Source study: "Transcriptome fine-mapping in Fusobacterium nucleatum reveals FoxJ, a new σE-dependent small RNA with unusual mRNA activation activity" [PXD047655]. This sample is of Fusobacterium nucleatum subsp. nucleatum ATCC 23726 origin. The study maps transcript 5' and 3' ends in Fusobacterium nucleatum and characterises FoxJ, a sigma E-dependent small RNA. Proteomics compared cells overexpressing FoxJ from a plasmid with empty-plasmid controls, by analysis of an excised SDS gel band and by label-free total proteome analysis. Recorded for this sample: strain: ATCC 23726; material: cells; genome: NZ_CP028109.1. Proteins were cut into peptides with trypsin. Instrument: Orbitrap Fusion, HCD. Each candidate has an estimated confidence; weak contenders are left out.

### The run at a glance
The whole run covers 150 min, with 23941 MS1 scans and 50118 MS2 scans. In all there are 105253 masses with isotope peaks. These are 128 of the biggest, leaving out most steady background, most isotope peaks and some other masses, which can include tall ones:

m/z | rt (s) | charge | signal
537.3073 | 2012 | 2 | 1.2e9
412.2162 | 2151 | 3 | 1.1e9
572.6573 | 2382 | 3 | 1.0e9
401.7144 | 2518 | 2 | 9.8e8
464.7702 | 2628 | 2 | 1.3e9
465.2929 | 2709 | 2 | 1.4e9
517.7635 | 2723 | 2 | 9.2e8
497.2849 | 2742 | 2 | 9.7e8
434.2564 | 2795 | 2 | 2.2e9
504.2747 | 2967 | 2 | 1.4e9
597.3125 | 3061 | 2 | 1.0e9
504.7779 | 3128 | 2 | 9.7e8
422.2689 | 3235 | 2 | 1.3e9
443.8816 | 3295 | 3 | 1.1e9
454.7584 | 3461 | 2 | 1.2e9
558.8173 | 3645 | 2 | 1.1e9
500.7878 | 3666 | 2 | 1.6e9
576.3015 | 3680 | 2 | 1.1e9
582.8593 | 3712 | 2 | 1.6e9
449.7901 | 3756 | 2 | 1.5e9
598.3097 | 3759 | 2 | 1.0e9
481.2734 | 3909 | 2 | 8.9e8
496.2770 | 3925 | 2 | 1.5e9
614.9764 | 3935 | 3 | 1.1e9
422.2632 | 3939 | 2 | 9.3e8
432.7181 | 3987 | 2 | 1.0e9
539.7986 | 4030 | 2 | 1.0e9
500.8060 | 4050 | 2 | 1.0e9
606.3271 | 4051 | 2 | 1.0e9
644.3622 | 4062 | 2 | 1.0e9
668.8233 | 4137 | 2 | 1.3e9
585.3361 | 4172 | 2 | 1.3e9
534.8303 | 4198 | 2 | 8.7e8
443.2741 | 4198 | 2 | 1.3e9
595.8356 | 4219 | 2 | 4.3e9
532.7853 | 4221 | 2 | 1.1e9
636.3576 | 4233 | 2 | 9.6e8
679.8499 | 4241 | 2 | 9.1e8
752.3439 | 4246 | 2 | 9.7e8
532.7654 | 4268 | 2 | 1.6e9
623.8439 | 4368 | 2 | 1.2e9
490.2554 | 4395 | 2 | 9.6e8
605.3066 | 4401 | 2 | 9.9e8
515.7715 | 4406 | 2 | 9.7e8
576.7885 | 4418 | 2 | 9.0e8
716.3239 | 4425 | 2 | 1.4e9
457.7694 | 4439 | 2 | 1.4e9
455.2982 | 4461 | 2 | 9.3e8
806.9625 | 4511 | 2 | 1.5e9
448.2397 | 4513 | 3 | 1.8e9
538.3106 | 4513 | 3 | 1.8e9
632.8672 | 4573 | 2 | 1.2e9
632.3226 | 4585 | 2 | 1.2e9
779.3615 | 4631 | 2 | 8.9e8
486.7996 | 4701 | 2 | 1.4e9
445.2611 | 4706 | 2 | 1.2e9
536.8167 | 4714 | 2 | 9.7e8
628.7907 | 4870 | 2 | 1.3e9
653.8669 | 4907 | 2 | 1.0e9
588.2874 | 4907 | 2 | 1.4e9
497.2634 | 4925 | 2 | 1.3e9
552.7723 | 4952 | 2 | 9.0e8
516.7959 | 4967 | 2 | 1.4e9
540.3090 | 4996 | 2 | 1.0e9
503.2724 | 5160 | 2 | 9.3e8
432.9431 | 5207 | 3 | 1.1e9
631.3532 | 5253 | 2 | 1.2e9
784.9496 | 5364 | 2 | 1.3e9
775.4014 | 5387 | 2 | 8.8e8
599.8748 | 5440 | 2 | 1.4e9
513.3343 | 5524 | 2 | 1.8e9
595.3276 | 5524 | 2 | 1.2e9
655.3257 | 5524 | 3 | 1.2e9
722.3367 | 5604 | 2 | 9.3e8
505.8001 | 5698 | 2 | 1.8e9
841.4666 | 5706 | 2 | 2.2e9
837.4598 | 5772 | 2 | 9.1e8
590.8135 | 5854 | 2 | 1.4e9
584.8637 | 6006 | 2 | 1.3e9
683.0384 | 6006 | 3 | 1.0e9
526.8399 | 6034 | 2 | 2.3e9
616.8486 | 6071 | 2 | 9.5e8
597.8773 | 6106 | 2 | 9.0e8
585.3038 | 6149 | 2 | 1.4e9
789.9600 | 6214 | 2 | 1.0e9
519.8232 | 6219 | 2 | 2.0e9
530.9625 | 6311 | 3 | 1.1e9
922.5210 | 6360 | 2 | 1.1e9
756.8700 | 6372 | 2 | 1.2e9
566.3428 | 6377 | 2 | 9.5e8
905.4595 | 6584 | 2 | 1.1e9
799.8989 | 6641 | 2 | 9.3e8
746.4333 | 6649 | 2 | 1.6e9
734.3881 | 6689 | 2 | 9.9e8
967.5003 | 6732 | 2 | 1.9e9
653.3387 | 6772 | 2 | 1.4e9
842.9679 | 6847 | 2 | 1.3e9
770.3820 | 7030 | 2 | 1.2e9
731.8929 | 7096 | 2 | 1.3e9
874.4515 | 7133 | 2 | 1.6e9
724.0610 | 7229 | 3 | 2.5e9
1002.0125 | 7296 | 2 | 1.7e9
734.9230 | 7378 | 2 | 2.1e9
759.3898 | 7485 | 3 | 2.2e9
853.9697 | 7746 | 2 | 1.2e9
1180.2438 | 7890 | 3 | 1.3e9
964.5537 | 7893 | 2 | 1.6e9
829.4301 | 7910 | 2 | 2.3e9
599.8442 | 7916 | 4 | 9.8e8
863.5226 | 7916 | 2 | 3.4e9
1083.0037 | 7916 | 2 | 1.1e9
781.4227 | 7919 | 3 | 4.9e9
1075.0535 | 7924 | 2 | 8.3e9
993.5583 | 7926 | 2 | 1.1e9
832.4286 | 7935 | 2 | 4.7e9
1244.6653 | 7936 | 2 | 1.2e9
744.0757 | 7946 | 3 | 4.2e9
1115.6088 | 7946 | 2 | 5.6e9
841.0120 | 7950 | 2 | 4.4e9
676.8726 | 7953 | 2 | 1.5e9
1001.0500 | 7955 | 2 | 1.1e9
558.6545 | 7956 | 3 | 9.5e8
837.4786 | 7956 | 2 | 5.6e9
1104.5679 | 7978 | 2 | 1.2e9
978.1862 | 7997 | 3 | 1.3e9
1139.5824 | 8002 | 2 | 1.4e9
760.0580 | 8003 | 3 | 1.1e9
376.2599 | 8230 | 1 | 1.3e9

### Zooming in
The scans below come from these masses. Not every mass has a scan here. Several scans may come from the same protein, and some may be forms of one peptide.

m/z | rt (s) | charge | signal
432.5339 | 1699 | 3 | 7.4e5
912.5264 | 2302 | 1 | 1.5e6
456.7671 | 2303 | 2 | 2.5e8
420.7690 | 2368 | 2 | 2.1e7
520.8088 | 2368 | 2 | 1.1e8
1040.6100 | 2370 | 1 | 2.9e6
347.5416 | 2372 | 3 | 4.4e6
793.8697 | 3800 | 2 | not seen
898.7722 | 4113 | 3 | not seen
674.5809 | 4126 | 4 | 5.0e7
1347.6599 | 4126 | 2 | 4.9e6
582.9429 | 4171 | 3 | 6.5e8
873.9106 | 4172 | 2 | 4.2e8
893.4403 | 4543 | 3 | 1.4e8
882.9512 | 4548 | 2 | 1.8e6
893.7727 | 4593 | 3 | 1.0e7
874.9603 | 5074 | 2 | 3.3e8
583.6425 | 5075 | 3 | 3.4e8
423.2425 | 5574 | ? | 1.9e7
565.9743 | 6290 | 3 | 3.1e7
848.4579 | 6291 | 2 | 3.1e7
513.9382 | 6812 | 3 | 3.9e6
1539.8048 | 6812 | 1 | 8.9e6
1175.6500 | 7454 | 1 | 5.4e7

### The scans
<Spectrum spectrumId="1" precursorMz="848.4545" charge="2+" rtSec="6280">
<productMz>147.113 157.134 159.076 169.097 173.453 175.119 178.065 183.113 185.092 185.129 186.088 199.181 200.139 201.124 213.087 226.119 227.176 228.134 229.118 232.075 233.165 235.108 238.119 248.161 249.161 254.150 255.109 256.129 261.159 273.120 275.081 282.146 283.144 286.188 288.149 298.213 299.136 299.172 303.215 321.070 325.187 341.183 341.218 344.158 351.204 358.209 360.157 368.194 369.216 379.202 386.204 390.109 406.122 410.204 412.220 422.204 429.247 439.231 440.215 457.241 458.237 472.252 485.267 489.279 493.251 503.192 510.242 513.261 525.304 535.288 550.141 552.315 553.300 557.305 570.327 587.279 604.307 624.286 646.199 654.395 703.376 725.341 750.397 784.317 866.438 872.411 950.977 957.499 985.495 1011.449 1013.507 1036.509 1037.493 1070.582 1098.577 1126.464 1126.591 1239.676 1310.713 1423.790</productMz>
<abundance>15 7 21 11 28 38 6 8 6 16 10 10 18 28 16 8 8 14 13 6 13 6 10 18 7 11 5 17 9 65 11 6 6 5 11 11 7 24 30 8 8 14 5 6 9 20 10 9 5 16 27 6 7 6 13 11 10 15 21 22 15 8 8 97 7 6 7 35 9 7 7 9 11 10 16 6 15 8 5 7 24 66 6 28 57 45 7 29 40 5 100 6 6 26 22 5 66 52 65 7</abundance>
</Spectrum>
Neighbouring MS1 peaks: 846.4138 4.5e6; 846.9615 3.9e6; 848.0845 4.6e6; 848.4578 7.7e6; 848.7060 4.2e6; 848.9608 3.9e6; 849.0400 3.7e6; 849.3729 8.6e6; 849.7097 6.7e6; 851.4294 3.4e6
Peak labels: 175.119 -> y1 +R | 303.215 -> y2 +K | 489.279 -> y4 +GE | 604.307 -> y5 +D | 703.376 -> y6 +V | 866.438 -> y7 +Y | 1013.507 -> y8 +F | 1126.591 -> y9 +L | 1239.676 -> y10 +L | 1310.713 -> y11 +A | 1423.790 -> y12 +I | 159.076 -> b2 +SA | 273.120 -> b3 +N | 386.204 -> b4 +I | 457.241 -> b5 +A | 570.327 -> b6 +L | 286.188 -> y2-NH3 | 472.252 -> y4-NH3 | 587.279 -> y5-NH3 | 255.109 -> b3-H2O | 368.194 -> b4-H2O | 439.231 -> b5-H2O | 440.215 -> b5-NH3 | 552.315 -> b6-H2O | 553.300 -> b6-NH3 | 358.209 -> a4 | 429.247 -> a5 | 157.134 -> int(IA-CO) | 185.129 -> int(IA) | 186.088 -> int(AN) | 199.181 -> int(LL-CO) | 200.139 -> int(NI-CO) | 227.176 -> int(LL) | 228.134 -> int(NI) | 233.165 -> int(LF-CO) | 261.159 -> int(LF) | 298.213 -> int(IAL) | 299.172 -> int(ANI)
First choice: SANIALLFYVDGEKR
How sure: confident, 99%
Next best: none

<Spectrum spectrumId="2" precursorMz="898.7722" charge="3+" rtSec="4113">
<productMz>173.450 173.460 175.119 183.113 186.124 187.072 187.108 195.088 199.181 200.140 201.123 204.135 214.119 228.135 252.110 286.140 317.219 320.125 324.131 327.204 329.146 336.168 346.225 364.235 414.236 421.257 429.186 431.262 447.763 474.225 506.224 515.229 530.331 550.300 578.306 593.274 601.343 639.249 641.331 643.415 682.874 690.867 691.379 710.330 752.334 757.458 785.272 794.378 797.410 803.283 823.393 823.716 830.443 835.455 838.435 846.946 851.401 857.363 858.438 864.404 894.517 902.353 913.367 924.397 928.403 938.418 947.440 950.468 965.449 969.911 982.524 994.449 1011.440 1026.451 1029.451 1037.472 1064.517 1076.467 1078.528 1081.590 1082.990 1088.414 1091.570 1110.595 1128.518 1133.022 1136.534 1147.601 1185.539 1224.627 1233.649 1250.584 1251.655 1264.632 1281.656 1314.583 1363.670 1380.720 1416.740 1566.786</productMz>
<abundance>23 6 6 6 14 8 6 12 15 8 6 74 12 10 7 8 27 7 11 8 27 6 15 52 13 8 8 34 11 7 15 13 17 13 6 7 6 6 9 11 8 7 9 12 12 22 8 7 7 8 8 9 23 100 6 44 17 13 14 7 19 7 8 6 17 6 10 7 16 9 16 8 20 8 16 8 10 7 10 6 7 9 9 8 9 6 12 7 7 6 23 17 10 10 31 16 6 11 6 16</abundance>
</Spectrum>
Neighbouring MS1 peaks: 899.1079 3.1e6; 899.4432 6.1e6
Peak labels: 204.135 -> y2 +GK | 317.219 -> y3 +I | 431.262 -> y4 +N | 530.331 -> y5 +V | 643.415 -> y6 +L | 757.458 -> y7 +N | 894.517 -> y8 +H | 447.763 -> y8++ | 1110.595 -> y10 +SE | 1224.627 -> y11 +N | 1281.656 -> y12 +G | 641.331 -> y12++ | 1380.720 -> y13 +V | 690.867 -> y13++ | 1566.786 -> y15 +GE | 364.235 -> b3 +LIH | 421.257 -> b4 +G | 550.300 -> b5 +E | 710.330 -> b6 +C[Carbamidomethyl] | 857.363 -> b7 +M[Oxidation] | 429.186 -> b7++ | 928.403 -> b8 +A | 1029.451 -> b9 +T | 515.229 -> b9++ | 1128.518 -> b10 +V | 1185.539 -> b11 +G | 593.274 -> b11++ | 1314.583 -> b12 +E | 1026.451 -> b19++ | 1082.990 -> b20++ +L | 186.124 -> y2-H2O | 187.108 -> y2-NH3 | 414.236 -> y4-NH3 | 1264.632 -> y12-NH3 | 346.225 -> b3-H2O | 864.404 -> b8-CH4SO | 965.449 -> b9-CH4SO | 1011.440 -> b9-H2O | 506.224 -> b9-H2O++ | 1064.517 -> b10-CH4SO | 1250.584 -> b12-CH4SO | 199.181 -> a2 | 183.113 -> int(TV-H2O) | 187.072 -> int(GE) | 195.088 -> int(HG) | 200.140 -> int(NL-CO) | 201.123 -> int(TV) | 214.119 -> int(VN) | 228.135 -> int(NL) | 252.110 -> int(HN) | 286.140 -> int(VGE) | 320.125 -> int(M[Oxidation]AT) | 324.131 -> int(HGE) | 327.204 -> int(NLV)
First choice: LIHGEC[Carbamidomethyl]M[Oxidation]ATVGEVGNSEHNLVNIGK
How sure: possible, 50%
Next best: LIHGEC[Carbamidomethyl]M[Oxidation]ATVGEVGNSEHNLVNLGK - possible, 50%
Mass alone cannot separate the I and L versions.

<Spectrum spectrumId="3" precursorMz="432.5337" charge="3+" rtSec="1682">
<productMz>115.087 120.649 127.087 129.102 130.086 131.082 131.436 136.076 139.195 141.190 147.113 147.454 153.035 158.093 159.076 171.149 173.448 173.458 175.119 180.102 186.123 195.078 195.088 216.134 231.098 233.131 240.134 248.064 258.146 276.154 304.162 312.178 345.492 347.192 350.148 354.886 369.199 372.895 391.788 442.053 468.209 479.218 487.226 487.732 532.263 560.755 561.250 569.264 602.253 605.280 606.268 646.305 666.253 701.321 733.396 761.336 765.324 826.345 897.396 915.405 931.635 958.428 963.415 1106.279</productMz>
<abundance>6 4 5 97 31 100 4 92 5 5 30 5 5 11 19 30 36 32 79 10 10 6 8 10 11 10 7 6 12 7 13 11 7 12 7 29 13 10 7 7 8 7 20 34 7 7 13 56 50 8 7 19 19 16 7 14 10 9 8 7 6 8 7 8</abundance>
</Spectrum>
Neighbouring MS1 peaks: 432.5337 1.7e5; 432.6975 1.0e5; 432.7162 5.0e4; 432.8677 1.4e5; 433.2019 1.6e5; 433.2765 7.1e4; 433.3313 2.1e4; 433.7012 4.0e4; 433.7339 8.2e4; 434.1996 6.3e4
Peak labels: 175.119 -> y1 +R | 312.178 -> y2 +H | 369.199 -> y3 +G | 532.263 -> y4 +Y | 646.305 -> y5 +N | 761.336 -> y6 +D | 487.732 -> y8++ +GR | 569.264 -> y9++ +Y | 159.076 -> b2 +SA | 158.093 -> y1-NH3 | 479.218 -> y8-NH3++ | 560.755 -> y9-NH3++ | 131.082 -> a2 | 195.088 -> int(GH) | 136.076 -> Y immonium
First choice: SAYGRDNYGHR
How sure: confident, 99%
Next best: none

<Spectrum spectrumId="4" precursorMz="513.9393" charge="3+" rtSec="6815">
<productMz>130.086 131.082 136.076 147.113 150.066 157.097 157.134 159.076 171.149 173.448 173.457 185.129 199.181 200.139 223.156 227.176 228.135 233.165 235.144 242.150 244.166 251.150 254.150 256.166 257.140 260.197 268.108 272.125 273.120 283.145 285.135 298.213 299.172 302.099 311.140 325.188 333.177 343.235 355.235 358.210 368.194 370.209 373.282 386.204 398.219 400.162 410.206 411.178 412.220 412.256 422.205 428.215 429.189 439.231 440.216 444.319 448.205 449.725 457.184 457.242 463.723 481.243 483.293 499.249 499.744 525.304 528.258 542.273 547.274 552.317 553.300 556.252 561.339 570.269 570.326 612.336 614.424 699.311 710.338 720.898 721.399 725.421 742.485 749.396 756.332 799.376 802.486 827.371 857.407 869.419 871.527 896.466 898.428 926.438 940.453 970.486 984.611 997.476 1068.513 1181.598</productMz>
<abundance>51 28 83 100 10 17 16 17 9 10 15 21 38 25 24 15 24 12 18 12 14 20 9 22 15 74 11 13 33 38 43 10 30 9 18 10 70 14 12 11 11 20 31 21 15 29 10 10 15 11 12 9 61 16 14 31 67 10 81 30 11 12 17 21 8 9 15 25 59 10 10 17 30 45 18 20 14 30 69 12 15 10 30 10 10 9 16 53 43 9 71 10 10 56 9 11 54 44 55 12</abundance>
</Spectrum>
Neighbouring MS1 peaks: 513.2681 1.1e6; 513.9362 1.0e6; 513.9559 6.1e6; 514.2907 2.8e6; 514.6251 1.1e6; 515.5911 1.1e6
Compared with scan 1, the neutral mass is about 156.10 Da lighter. Recurring here: that scan's b2, b3, b4, b5 and b6. Shifted by that mass: scan 1's y2 to 147.113 (y1 here), y4 to 333.177 (y3 here), y5 to 448.205 (y4 here), y6 to 547.274 (y5 here), y7 to 710.338 (y6 here).
Peak labels: 147.113 -> y1 +K | 333.177 -> y3 +GE | 448.205 -> y4 +D | 547.274 -> y5 +V | 710.338 -> y6 +Y | 857.407 -> y7 +F | 970.486 -> y8 +L | 159.076 -> b2 +SA | 273.120 -> b3 +N | 386.204 -> b4 +I | 457.242 -> b5 +A | 570.326 -> b6 +L | 130.086 -> y1-NH3 | 368.194 -> b4-H2O | 439.231 -> b5-H2O | 440.216 -> b5-NH3 | 552.317 -> b6-H2O | 553.300 -> b6-NH3 | 131.082 -> a2 | 358.210 -> a4 | 298.213 -> int(IAL) | 299.172 -> int(ANI) | 302.099 -> int(DGE) | 370.209 -> int(ANIA) | 410.206 -> int(FYV) | 412.256 -> int(NIAL) | 136.076 -> Y immonium
First choice: SANIALLFYVDGEK
How sure: confident, 99%
Next best: none
Further peaks fit a co-eluting peptide: VGDFHIEGAVAALLK, 3+, precursor 513.96. Ions: 157.097 -> b2 | 260.197 -> y2 | 272.125 -> b3 | 373.282 -> y3 | 444.319 -> y4 | 556.252 -> b5 | 614.424 -> y6 | 742.485 -> y8 | 871.527 -> y9 | 926.438 -> b9 | 984.611 -> y10

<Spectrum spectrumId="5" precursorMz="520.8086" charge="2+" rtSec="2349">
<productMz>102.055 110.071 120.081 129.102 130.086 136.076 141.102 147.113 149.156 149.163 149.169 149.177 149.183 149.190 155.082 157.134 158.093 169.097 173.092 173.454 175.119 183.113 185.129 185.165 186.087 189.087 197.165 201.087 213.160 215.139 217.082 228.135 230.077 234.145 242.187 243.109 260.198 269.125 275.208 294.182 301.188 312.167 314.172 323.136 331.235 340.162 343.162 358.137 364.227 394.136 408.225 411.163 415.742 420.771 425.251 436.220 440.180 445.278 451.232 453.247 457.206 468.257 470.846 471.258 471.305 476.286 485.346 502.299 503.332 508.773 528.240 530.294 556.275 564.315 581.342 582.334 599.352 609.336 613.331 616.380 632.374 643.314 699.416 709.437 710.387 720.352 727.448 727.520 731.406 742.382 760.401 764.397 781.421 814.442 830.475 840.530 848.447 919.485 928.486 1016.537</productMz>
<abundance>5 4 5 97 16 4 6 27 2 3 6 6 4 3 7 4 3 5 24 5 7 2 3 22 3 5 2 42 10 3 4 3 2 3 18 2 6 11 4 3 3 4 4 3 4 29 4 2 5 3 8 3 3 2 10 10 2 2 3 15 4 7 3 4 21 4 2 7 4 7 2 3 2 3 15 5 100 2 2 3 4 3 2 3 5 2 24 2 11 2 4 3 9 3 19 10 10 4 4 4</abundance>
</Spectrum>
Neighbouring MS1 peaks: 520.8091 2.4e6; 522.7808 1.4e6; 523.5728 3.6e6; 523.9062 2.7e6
Peak labels: 147.113 -> y1 +K | 260.198 -> y2 +L | 331.235 -> y3 +A | 445.278 -> y4 +N | 502.299 -> y5 +G | 599.352 -> y6 +P | 727.448 -> y7 +K | 364.227 -> y7++ | 840.530 -> y8 +I | 420.771 -> y8++ | 201.087 -> b2 +AE | 314.172 -> b3 +I | 710.387 -> b7 | 781.421 -> b8 +A | 129.102 -> y1-H2O | 130.086 -> y1-NH3 | 242.187 -> y2-H2O | 476.286 -> y9-H2O++ | 764.397 -> b8-NH3 | 173.092 -> a2 | 243.109 -> int(GNA) | 269.125 -> int(PGN) | 340.162 -> int(PGNA) | 453.247 -> int(PGNAL) | 102.055 -> E immonium
First choice: AEIKPGNALK
How sure: confident, 99%
Next best: none

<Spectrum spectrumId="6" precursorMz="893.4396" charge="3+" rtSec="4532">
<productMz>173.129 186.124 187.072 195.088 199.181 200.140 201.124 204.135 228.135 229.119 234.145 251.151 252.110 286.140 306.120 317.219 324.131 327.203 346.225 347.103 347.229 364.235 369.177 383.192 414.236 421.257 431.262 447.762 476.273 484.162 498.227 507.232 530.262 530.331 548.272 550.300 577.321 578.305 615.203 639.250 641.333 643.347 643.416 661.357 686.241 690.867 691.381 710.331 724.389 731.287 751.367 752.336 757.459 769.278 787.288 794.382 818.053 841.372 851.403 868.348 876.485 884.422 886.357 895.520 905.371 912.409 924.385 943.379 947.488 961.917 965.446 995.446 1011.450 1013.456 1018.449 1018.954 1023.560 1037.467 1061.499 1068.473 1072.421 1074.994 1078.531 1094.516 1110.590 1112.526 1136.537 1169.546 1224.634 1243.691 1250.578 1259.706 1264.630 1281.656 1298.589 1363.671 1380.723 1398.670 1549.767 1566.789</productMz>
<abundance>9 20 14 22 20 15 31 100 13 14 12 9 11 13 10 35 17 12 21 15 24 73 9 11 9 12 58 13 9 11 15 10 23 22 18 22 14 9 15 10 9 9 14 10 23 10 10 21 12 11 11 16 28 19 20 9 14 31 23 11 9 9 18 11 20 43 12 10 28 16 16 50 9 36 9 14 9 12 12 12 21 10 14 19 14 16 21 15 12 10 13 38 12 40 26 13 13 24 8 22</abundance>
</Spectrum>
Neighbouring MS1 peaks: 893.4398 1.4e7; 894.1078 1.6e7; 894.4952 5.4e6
Peak labels: 204.135 -> y2 +GK | 317.219 -> y3 +I | 431.262 -> y4 +N | 530.331 -> y5 +V | 643.416 -> y6 +L | 757.459 -> y7 +N | 447.762 -> y8++ +H | 1023.560 -> y9 +E | 1110.590 -> y10 +S | 1224.634 -> y11 +N | 1281.656 -> y12 +G | 641.333 -> y12++ | 1380.723 -> y13 +V | 690.867 -> y13++ | 1566.789 -> y15 +GE | 818.053 -> y23+++ | 364.235 -> b3 +LIH | 421.257 -> b4 +G | 550.300 -> b5 +E | 710.331 -> b6 +C[Carbamidomethyl] | 841.372 -> b7 +M | 912.409 -> b8 +A | 1013.456 -> b9 +T | 507.232 -> b9++ | 1112.526 -> b10 +V | 1169.546 -> b11 +G | 1298.589 -> b12 +E | 1018.449 -> b19++ | 1074.994 -> b20++ +L | 186.124 -> y2-H2O | 414.236 -> y4-NH3 | 1264.630 -> y12-NH3 | 1549.767 -> y15-NH3 | 346.225 -> b3-H2O | 995.446 -> b9-H2O | 498.227 -> b9-H2O++ | 1094.516 -> b10-H2O | 199.181 -> a2 | 173.129 -> int(TV-CO) | 187.072 -> int(GE) | 195.088 -> int(HG) | 200.140 -> int(NL-CO) | 201.124 -> int(TV) | 228.135 -> int(NL) | 229.119 -> int(EV) | 251.151 -> int(IH) | 252.110 -> int(HN) | 286.140 -> int(VGE) | 306.120 -> int(HGE-H2O) | 324.131 -> int(HGE) | 327.203 -> int(NLV) | 347.103 -> int(GEC[Carbamidomethyl]) | 484.162 -> int(HGEC[Carbamidomethyl]) | 1018.954 -> b19++ 13C
First choice: LIHGEC[Carbamidomethyl]MATVGEVGNSEHNLVNIGK
How sure: possible, 50%
Next best: LIHGEC[Carbamidomethyl]MATVGEVGNSEHNLVNLGK - possible, 50%
Mass alone cannot separate the I and L versions.

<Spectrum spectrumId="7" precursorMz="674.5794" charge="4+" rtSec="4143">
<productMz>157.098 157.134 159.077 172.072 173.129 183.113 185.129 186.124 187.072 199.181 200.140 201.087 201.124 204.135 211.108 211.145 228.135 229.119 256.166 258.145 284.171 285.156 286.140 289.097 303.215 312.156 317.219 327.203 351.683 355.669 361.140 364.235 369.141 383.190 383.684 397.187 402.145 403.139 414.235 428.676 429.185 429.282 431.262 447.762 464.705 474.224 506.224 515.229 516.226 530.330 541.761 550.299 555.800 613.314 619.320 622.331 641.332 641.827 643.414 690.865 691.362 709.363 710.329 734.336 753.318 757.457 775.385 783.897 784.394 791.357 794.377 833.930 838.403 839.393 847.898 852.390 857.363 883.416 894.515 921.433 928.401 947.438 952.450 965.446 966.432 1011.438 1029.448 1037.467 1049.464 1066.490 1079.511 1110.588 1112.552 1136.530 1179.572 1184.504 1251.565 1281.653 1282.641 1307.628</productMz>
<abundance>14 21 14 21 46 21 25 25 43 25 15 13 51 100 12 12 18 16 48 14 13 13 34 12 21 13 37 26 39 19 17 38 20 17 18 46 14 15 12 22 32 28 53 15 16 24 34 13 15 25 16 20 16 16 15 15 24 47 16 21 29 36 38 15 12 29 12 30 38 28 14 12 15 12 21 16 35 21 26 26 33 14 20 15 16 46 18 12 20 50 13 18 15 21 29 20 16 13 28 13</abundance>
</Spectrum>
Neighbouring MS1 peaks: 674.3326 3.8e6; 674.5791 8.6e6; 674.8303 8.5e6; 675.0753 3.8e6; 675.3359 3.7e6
Peak labels: 204.135 -> y2 +GK | 317.219 -> y3 +I | 431.262 -> y4 +N | 530.330 -> y5 +V | 643.414 -> y6 +L | 757.457 -> y7 +N | 894.515 -> y8 +H | 447.762 -> y8++ | 1110.588 -> y10 +SE | 555.800 -> y10++ | 613.314 -> y11++ +N[Deamidated] | 1282.641 -> y12 +G | 641.827 -> y12++ | 691.362 -> y13++ +V | 784.394 -> y15++ +GE | 833.930 -> y16++ +V | 364.235 -> b3 +LIH | 550.299 -> b5 +GE | 710.329 -> b6 +C[Carbamidomethyl] | 355.669 -> b6++ | 857.363 -> b7 +M[Oxidation] | 429.185 -> b7++ | 928.401 -> b8 +A | 464.705 -> b8++ | 1029.448 -> b9 +T | 515.229 -> b9++ | 186.124 -> y2-H2O | 414.235 -> y4-NH3 | 775.385 -> y15-H2O++ | 1011.438 -> b9-H2O | 506.224 -> b9-H2O++ | 199.181 -> a2 | 258.145 -> int(TVG) | 285.156 -> int(NIG) | 286.140 -> int(VGE) | 327.203 -> int(NLV)
First choice: LIHGEC[Carbamidomethyl]M[Oxidation]ATVGEVGN[Deamidated]SEHNLVNIGK
How sure: possible, 50%
Next best: LIHGEC[Carbamidomethyl]M[Oxidation]ATVGEVGN[Deamidated]SEHNLVNLGK - possible, 50%
Mass alone cannot separate the I and L versions.

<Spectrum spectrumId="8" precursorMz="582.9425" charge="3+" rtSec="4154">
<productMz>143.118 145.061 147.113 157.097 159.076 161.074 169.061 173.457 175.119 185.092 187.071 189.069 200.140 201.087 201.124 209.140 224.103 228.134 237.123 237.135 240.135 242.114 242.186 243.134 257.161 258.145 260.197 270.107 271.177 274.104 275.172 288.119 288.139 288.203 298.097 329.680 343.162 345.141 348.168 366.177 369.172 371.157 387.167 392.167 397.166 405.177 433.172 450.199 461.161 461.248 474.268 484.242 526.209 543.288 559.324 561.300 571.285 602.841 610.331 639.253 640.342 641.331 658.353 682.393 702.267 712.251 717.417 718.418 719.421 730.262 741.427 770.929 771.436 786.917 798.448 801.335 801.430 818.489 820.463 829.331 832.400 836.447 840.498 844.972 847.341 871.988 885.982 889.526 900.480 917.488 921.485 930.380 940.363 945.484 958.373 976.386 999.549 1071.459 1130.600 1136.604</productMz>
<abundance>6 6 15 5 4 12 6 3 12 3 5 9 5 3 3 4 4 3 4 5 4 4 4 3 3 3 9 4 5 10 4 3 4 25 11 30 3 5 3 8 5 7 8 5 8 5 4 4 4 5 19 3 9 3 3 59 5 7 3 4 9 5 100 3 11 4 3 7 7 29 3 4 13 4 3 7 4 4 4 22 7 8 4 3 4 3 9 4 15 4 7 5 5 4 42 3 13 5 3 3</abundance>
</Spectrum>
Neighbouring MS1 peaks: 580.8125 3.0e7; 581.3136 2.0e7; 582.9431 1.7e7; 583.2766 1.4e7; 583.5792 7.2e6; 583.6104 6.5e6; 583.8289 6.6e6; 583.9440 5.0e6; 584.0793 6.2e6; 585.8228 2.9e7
Peak labels: 175.119 -> y1 +R | 288.203 -> y2 +L | 474.268 -> y4 +GE | 561.300 -> y5 +S | 658.353 -> y6 +P | 329.680 -> y6++ | 771.436 -> y7 +L | 900.480 -> y8 +E | 999.549 -> y9 +V | 1136.604 -> y10 +H | 187.071 -> b2 +EG | 288.119 -> b3 +T | 847.341 -> b7 | 976.386 -> b8 +E | 271.177 -> y2-NH3 | 543.288 -> y5-H2O | 640.342 -> y6-H2O | 641.331 -> y6-NH3 | 169.061 -> b2-H2O | 270.107 -> b3-H2O | 433.172 -> b4-H2O | 730.262 -> b6-H2O | 829.331 -> b7-H2O | 958.373 -> b8-H2O | 1071.459 -> b9-H2O | 159.076 -> a2 | 145.061 -> int(SG) | 157.097 -> int(PS-CO) | 185.092 -> int(PS) | 209.140 -> int(HV-CO) | 224.103 -> int(PSG-H2O) | 237.135 -> int(HV) | 242.114 -> int(PSG) | 243.134 -> int(EL) | 274.104 -> int(SGE) | 298.097 -> int(C[Carbamidomethyl]H) | 348.168 -> int(HVE-H2O) | 366.177 -> int(HVE) | 371.157 -> int(PSGE) | 397.166 -> int(C[Carbamidomethyl]HV) | 461.161 -> int(YC[Carbamidomethyl]H) | 484.242 -> int(PSGEL) | 526.209 -> int(C[Carbamidomethyl]HVE)
First choice: EGTYC[Carbamidomethyl]HVELPSGELR
How sure: confident, 99%
Next best: none

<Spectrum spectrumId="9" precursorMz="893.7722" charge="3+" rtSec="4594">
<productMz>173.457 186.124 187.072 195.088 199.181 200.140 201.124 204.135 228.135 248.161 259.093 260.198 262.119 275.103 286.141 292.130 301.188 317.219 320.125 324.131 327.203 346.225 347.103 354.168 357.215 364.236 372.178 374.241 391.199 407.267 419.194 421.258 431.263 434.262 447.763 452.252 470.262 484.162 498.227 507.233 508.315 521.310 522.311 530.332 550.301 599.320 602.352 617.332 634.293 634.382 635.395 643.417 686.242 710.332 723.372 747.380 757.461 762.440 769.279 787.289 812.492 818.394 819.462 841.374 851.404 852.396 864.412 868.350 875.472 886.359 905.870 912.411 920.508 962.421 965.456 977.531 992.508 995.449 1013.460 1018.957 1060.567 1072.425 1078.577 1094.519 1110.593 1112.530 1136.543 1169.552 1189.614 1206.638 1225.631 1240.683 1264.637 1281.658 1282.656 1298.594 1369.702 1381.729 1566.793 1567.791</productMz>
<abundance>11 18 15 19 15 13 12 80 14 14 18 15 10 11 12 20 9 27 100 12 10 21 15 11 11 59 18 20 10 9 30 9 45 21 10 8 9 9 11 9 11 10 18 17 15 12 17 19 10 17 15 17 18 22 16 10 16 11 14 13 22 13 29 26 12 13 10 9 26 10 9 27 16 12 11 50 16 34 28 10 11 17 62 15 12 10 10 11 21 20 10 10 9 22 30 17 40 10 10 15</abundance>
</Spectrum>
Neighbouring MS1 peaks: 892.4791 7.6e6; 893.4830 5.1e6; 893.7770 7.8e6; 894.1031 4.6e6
Peak labels: 204.135 -> y2 +GK | 317.219 -> y3 +I | 431.263 -> y4 +N | 530.332 -> y5 +V | 643.417 -> y6 +L | 757.461 -> y7 +N | 447.763 -> y8++ +H | 1110.593 -> y10 +SE | 1281.658 -> y12 +GN | 1566.793 -> y15 +GEV | 364.236 -> b3 +LIH | 421.258 -> b4 +G | 550.301 -> b5 +E | 710.332 -> b6 +C[Carbamidomethyl] | 841.374 -> b7 +M | 912.411 -> b8 +A | 1013.460 -> b9 +T | 507.233 -> b9++ | 1112.530 -> b10 +V | 1169.552 -> b11 +G | 1298.594 -> b12 +E | 186.124 -> y2-H2O | 1206.638 -> y11-H2O | 1264.637 -> y12-NH3 | 346.225 -> b3-H2O | 995.449 -> b9-H2O | 498.227 -> b9-H2O++ | 1094.519 -> b10-H2O | 199.181 -> a2 | 286.141 -> int(VGE) | 324.131 -> int(HGE) | 327.203 -> int(NLV) | 347.103 -> int(GEC[Carbamidomethyl]) | 484.162 -> int(HGEC[Carbamidomethyl]) | 1282.656 -> y12 13C | 1567.791 -> y15 13C
First choice: LIHGEC[Carbamidomethyl]MATVGEVGNSEHNLVNIGK isolated at M+1
How sure: unlikely, 35%
Next best: LIHGEC[Carbamidomethyl]MATVGEVGN[Deamidated]SEHNLVNIGK - unlikely, 30%; LIHGEC[Carbamidomethyl]MATVGEVGN[Deamidated]SEHNLVNLGK - unlikely, 30%

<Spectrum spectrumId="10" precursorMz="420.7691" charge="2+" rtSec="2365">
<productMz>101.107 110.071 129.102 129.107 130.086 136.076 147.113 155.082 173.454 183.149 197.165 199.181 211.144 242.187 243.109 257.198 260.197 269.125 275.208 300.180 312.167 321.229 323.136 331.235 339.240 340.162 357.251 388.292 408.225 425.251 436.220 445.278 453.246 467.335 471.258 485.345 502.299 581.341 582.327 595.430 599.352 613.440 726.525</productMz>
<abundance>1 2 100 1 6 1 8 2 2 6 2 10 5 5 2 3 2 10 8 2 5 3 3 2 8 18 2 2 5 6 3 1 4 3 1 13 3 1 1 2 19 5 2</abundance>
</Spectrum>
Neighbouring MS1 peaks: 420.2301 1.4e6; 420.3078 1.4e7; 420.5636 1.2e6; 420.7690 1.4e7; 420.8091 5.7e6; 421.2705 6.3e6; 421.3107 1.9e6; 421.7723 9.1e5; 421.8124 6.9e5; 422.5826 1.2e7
Compared with scan 5, the neutral mass is about 200.08 Da lighter. The two peak together, so the shorter may have broken off the longer in the ion source. Shared peaks include scan 5's y1, y2, y3, y4, y5 and y6. Moved by the same mass: that scan's b8 to 581.341 (b6 here).
Peak labels: 147.113 -> y1 +K | 260.197 -> y2 +L | 331.235 -> y3 +A | 445.278 -> y4 +N | 502.299 -> y5 +G | 599.352 -> y6 +P | 300.180 -> y6++ | 242.187 -> b2 +IK | 339.240 -> b3 +P | 581.341 -> b6 +GNA | 129.102 -> y1-H2O | 130.086 -> y1-NH3 | 582.327 -> y6-NH3 | 321.229 -> b3-H2O | 243.109 -> int(GNA) | 269.125 -> int(PGN) | 340.162 -> int(PGNA) | 453.246 -> int(PGNAL) | 101.107 -> K immonium
First choice: IKPGNALK
How sure: likely, 75%
Next best: PGNALKLK - unlikely, 25%
Different peptides fit this precursor.

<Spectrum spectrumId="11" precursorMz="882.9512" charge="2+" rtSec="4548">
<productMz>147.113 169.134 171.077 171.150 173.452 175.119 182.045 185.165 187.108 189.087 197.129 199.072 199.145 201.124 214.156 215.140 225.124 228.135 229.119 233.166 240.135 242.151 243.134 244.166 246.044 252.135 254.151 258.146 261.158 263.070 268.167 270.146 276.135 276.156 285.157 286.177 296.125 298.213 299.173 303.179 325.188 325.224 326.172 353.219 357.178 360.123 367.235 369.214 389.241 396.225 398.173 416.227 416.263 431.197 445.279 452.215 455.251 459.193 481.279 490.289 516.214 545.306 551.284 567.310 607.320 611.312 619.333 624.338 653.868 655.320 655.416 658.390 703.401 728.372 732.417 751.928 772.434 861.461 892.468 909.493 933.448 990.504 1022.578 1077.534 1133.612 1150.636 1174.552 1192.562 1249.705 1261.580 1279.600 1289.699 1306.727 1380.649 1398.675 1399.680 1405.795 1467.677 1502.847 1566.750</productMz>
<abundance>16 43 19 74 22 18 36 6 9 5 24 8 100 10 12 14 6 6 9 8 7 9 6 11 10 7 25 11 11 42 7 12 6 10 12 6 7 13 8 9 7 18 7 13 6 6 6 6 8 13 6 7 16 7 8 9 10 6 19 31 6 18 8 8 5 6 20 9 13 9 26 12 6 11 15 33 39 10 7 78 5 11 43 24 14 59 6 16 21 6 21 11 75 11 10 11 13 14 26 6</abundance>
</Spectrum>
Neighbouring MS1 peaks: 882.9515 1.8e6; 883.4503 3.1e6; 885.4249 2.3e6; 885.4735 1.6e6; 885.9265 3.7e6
Peak labels: 175.119 -> y1 +R | 303.179 -> y2 +Q | 416.263 -> y3 +L | 545.306 -> y4 +E | 658.390 -> y5 +I | 772.434 -> y6 +N | 909.493 -> y7 +H | 455.251 -> y7++ | 1022.578 -> y8 +I | 1150.636 -> y9 +Q | 1249.705 -> y10 +V | 1306.727 -> y11 +G | 653.868 -> y11++ | 1405.795 -> y12 +V | 703.401 -> y12++ | 1502.847 -> y13 +P | 751.928 -> y13++ | 263.070 -> b2 +DM[Oxidation] | 360.123 -> b3 +P | 459.193 -> b4 +V | 516.214 -> b5 +G | 892.468 -> y7-NH3 | 1133.612 -> y9-NH3 | 567.310 -> y9-NH3++ | 1289.699 -> y11-NH3 | 199.072 -> b2-CH4SO | 296.125 -> b3-CH4SO | 452.215 -> b5-CH4SO | 551.284 -> b6-CH4SO | 431.197 -> a4 | 254.151 -> int(PVG) | 285.157 -> int(GVQ) | 353.219 -> int(PVGV) | 357.178 -> int(NIE) | 481.279 -> int(PVGVQ)
First choice: DM[Oxidation]PVGVQIHNIELQR
How sure: probable, 90%
Next best: none

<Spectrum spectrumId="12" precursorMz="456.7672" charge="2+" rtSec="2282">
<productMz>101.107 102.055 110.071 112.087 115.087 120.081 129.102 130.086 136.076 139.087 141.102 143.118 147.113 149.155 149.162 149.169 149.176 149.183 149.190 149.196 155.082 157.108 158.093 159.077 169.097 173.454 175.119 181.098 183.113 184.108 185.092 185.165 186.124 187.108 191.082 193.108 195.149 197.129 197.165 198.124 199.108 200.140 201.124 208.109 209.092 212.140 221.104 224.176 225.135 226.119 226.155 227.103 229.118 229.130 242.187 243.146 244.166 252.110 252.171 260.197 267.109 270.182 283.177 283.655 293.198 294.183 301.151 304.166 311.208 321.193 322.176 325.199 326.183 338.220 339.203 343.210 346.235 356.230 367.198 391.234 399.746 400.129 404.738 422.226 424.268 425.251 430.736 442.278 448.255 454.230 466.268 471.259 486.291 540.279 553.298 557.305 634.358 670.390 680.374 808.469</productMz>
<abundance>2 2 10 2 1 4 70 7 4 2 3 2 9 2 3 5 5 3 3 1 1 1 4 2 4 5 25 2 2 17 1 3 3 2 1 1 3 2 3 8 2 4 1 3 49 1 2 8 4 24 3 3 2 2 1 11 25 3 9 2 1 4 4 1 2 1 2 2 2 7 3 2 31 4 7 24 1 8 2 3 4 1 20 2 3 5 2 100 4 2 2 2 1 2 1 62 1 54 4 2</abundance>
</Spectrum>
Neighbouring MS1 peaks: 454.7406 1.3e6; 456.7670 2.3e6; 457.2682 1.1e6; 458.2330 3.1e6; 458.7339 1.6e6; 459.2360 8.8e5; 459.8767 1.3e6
Peak labels: 175.119 -> y1 +R | 343.210 -> y3 +PA | 442.278 -> y4 +V | 557.305 -> y5 +D | 670.390 -> y6 +L | 399.746 -> y7++ +K | 243.146 -> b2 +NK | 356.230 -> b3 +L | 471.259 -> b4 +D | 157.108 -> y1-H2O | 158.093 -> y1-NH3 | 229.130 -> y2-NH3 | 325.199 -> y3-H2O | 326.183 -> y3-NH3 | 424.268 -> y4-H2O | 425.251 -> y4-NH3 | 540.279 -> y5-NH3 | 391.234 -> y7-NH3++ | 225.135 -> b2-H2O | 226.119 -> b2-NH3 | 338.220 -> b3-H2O | 339.203 -> b3-NH3 | 454.230 -> b4-NH3 | 553.298 -> b5-NH3 | 448.255 -> parent-NH3++ | 141.102 -> int(PA-CO) | 169.097 -> int(PA) | 197.129 -> int(VP) | 201.124 -> int(LD-CO) | 229.118 -> int(LD) | 242.187 -> int(KL) | 101.107 -> K immonium | 112.087 -> R-NH3 immonium
First choice: NKLDVPAR
How sure: confident, 99%
Next best: none

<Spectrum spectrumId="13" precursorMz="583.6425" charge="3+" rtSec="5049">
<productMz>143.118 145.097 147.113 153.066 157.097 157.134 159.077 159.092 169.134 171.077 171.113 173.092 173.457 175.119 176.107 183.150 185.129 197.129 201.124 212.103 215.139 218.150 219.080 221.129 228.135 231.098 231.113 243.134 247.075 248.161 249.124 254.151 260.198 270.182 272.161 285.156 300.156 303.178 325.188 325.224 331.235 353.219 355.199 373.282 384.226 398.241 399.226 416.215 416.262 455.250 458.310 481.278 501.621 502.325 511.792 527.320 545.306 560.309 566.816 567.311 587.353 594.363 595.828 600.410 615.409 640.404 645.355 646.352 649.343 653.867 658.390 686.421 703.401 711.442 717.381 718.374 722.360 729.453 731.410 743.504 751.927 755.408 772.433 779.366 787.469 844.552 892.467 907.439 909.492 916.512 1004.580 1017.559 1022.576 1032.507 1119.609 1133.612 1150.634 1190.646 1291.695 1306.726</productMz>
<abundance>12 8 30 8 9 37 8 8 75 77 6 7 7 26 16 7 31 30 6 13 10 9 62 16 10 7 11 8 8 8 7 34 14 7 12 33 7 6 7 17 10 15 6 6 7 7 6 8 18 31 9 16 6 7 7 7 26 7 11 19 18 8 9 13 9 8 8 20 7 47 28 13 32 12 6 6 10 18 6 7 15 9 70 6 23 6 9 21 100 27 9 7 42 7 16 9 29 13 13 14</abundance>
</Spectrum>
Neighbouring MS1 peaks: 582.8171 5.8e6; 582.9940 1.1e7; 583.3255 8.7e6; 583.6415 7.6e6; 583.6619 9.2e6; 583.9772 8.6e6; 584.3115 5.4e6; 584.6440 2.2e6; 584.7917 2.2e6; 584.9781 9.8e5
Against scan 11, this peptide measures about 15.98 Da lighter. Shared peaks include that scan's y7, y7++, y8, y9, y11, y11++, y12++ and y13++.
Peak labels: 175.119 -> y1 +R | 303.178 -> y2 +Q | 416.262 -> y3 +L | 545.306 -> y4 +E | 658.390 -> y5 +I | 772.433 -> y6 +N | 909.492 -> y7 +H | 455.250 -> y7++ | 1022.576 -> y8 +I | 511.792 -> y8++ | 1150.634 -> y9 +Q | 1306.726 -> y11 +GV | 653.867 -> y11++ | 703.401 -> y12++ +V | 751.927 -> y13++ +P | 501.621 -> y13+++ | 247.075 -> b2 +DM | 755.408 -> y6-NH3 | 892.467 -> y7-NH3 | 1133.612 -> y9-NH3 | 566.816 -> y9-H2O++ | 567.311 -> y9-NH3++ | 645.355 -> y11-NH3++ | 219.080 -> a2 | 254.151 -> int(PVG) | 285.156 -> int(GVQ) | 353.219 -> int(PVGV) | 384.226 -> int(VGVQ) | 398.241 -> int(GVQI) | 481.278 -> int(PVGVQ) | 594.363 -> int(PVGVQI)
First choice: DMPVGVQIHNIELQR
How sure: confident, 99%
Next best: none

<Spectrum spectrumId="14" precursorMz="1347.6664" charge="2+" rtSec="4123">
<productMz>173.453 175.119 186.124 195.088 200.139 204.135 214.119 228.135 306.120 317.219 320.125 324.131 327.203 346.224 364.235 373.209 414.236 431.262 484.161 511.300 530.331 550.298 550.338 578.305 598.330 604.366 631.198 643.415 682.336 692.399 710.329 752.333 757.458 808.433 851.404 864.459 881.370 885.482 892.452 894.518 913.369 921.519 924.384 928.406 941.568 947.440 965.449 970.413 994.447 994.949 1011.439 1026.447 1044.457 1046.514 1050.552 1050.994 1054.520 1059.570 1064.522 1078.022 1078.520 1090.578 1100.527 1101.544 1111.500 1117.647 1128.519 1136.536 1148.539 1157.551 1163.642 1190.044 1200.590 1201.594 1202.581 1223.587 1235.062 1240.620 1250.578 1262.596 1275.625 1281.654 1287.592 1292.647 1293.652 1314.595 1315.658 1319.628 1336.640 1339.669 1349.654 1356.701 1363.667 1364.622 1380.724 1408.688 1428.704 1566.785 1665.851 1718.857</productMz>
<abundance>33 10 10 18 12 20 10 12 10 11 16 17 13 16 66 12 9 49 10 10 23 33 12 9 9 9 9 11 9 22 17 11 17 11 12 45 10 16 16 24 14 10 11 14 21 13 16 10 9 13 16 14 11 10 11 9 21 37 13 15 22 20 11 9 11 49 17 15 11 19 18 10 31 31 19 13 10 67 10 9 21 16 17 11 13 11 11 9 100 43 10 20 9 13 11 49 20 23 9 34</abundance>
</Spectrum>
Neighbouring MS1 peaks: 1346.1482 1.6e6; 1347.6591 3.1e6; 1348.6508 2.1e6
Peak labels: 204.135 -> y2 +GK | 317.219 -> y3 +I | 431.262 -> y4 +N | 530.331 -> y5 +V | 643.415 -> y6 +L | 757.458 -> y7 +N | 894.518 -> y8 +H | 1281.654 -> y12 | 1380.724 -> y13 +V | 1566.785 -> y15 +GE | 1665.851 -> y16 +V | 364.235 -> b3 +LIH | 550.298 -> b5 +GE | 710.329 -> b6 +C[Carbamidomethyl] | 928.406 -> b8 +M[Oxidation]A | 1128.519 -> b10 +TV | 1314.595 -> b12 +GE | 1026.447 -> b19++ | 186.124 -> y2-H2O | 414.236 -> y4-NH3 | 346.224 -> b3-H2O | 965.449 -> b9-CH4SO | 1011.439 -> b9-H2O | 1064.522 -> b10-CH4SO | 1250.578 -> b12-CH4SO | 1349.654 -> b13-CH4SO | 682.336 -> a6 | 1100.527 -> a10 | 1315.658 -> parent-CH4SO++ | 306.120 -> int(HGE-H2O) | 324.131 -> int(HGE) | 327.203 -> int(NLV) | 484.161 -> int(HGEC[Carbamidomethyl])
First choice: LIHGEC[Carbamidomethyl]M[Oxidation]ATVGEVGNSEHNLVNIGK
How sure: possible, 45%
Next best: LIHGEC[Carbamidomethyl]M[Oxidation]ATVGEVGNSEHNLVNLGK - possible, 45%
Mass alone cannot separate the I and L versions.

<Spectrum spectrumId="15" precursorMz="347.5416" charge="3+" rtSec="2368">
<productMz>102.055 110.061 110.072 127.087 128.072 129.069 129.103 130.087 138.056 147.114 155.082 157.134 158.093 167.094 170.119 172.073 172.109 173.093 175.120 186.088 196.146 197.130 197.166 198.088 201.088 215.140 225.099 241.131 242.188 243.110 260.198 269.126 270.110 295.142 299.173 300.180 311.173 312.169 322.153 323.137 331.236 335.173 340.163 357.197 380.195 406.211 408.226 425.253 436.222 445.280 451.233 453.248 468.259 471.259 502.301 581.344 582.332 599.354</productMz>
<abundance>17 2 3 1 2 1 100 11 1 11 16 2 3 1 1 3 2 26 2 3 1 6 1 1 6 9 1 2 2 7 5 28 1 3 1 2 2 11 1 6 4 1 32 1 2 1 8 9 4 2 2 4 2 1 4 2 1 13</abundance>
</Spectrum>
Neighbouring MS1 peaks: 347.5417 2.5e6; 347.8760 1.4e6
Same neutral mass as scan 5, in a different charge state and at about the same time. The peaks in common include scan 5's b2, y1, y2, y3, y4, y5 and y6.
Peak labels: 147.114 -> y1 +K | 260.198 -> y2 +L | 331.236 -> y3 +A | 445.280 -> y4 +N | 502.301 -> y5 +G | 599.354 -> y6 +P | 300.180 -> y6++ | 201.088 -> b2 +AE | 129.103 -> y1-H2O | 130.087 -> y1-NH3 | 242.188 -> y2-H2O | 582.332 -> y6-NH3 | 173.093 -> a2 | 243.110 -> int(GNA) | 269.126 -> int(PGN) | 299.173 -> int(NAL) | 340.163 -> int(PGNA) | 453.248 -> int(PGNAL) | 102.055 -> E immonium
First choice: AEIKPGNALK
How sure: confident, 99%
Next best: none

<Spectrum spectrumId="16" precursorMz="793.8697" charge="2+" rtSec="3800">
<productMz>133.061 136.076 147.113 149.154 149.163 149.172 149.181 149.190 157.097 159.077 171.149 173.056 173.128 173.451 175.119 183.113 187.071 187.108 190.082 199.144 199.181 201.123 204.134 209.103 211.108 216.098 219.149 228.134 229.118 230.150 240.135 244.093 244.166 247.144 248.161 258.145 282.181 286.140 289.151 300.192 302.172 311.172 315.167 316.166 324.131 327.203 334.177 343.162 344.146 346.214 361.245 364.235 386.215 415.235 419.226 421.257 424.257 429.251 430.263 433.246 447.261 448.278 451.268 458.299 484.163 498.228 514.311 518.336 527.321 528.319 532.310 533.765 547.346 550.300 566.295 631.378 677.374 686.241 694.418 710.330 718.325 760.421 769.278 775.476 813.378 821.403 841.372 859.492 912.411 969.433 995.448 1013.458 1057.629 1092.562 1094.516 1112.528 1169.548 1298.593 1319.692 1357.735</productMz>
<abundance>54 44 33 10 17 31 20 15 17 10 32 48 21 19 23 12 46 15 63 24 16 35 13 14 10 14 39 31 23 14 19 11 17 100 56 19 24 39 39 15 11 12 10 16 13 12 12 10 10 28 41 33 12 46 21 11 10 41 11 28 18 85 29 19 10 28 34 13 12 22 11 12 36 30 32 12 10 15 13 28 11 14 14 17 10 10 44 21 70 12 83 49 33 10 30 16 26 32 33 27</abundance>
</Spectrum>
Peak labels: 133.061 -> y1 +N | 190.082 -> y2 +G | 289.151 -> y3 +V | 364.235 -> b3 +LIH | 421.257 -> b4 +G | 550.300 -> b5 +E | 710.330 -> b6 +C[Carbamidomethyl] | 841.372 -> b7 +M | 912.411 -> b8 +A | 1013.458 -> b9 +T | 1112.528 -> b10 +V | 1169.548 -> b11 +G | 1298.593 -> b12 +E | 173.056 -> y2-NH3 | 995.448 -> b9-H2O | 498.228 -> b9-H2O++ | 1094.516 -> b10-H2O | 199.181 -> a2 | 813.378 -> a7 | 240.135 -> int(TVG-H2O) | 258.145 -> int(TVG) | 286.140 -> int(VGE) | 324.131 -> int(HGE) | 343.162 -> int(GEVG) | 484.163 -> int(HGEC[Carbamidomethyl])
First choice: LIHGEC[Carbamidomethyl]MATVGEVGN
How sure: confident, 99%
Next best: none

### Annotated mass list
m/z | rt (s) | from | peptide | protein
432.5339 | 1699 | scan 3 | SAYGRDNYGHR | rplB
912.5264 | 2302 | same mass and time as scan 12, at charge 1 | NKLDVPAR | rplB
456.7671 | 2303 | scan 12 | NKLDVPAR | rplB
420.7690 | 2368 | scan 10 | IKPGNALK (uncertain) | rplB, if the peptide is right
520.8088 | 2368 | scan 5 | AEIKPGNALK | rplB
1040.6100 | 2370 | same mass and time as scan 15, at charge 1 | AEIKPGNALK | rplB
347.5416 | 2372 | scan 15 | AEIKPGNALK | rplB
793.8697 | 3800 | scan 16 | LIHGEC[Carbamidomethyl]MATVGEVGN | rplB
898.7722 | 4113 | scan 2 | LIHGEC[Carbamidomethyl]M[Oxidation]ATVGEVGNSEHNLVNIGK (I or L uncertain) | rplB
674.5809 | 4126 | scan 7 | LIHGEC[Carbamidomethyl]M[Oxidation]ATVGEVGN[Deamidated]SEHNLVNIGK (I or L uncertain) | rplB
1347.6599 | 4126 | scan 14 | LIHGEC[Carbamidomethyl]M[Oxidation]ATVGEVGNSEHNLVNIGK (I or L uncertain) | rplB
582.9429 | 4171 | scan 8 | EGTYC[Carbamidomethyl]HVELPSGELR | rplB
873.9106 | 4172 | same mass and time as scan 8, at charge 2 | EGTYC[Carbamidomethyl]HVELPSGELR | rplB
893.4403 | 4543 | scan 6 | LIHGEC[Carbamidomethyl]MATVGEVGNSEHNLVNIGK (I or L uncertain) | rplB
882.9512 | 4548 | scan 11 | DM[Oxidation]PVGVQIHNIELQR | rplB
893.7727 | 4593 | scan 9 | LIHGEC[Carbamidomethyl]MATVGEVGNSEHNLVNIGK isolated at M+1 (I or L uncertain) | rplB
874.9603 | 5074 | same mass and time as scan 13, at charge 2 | DMPVGVQIHNIELQR | rplB
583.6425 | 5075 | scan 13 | DMPVGVQIHNIELQR | rplB
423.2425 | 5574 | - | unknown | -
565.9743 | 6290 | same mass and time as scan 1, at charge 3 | SANIALLFYVDGEKR | rplB
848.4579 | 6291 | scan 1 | SANIALLFYVDGEKR | rplB
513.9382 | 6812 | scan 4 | SANIALLFYVDGEK | rplB
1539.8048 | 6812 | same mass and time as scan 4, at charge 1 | SANIALLFYVDGEK | rplB
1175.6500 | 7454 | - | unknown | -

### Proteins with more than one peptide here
- Scans 1, 2, 3, 4, 5, 6, 7, 8, 9, 11, 12, 13, 14, 15 and 16: 9 peptides of Large ribosomal subunit protein uL2 (rplB, Q8RIF8). These scans cover residues 39-49, 70-77, 88-102, 122-131, 134-148 and 168-207 of its 276 residues. Scan 10 may belong here too.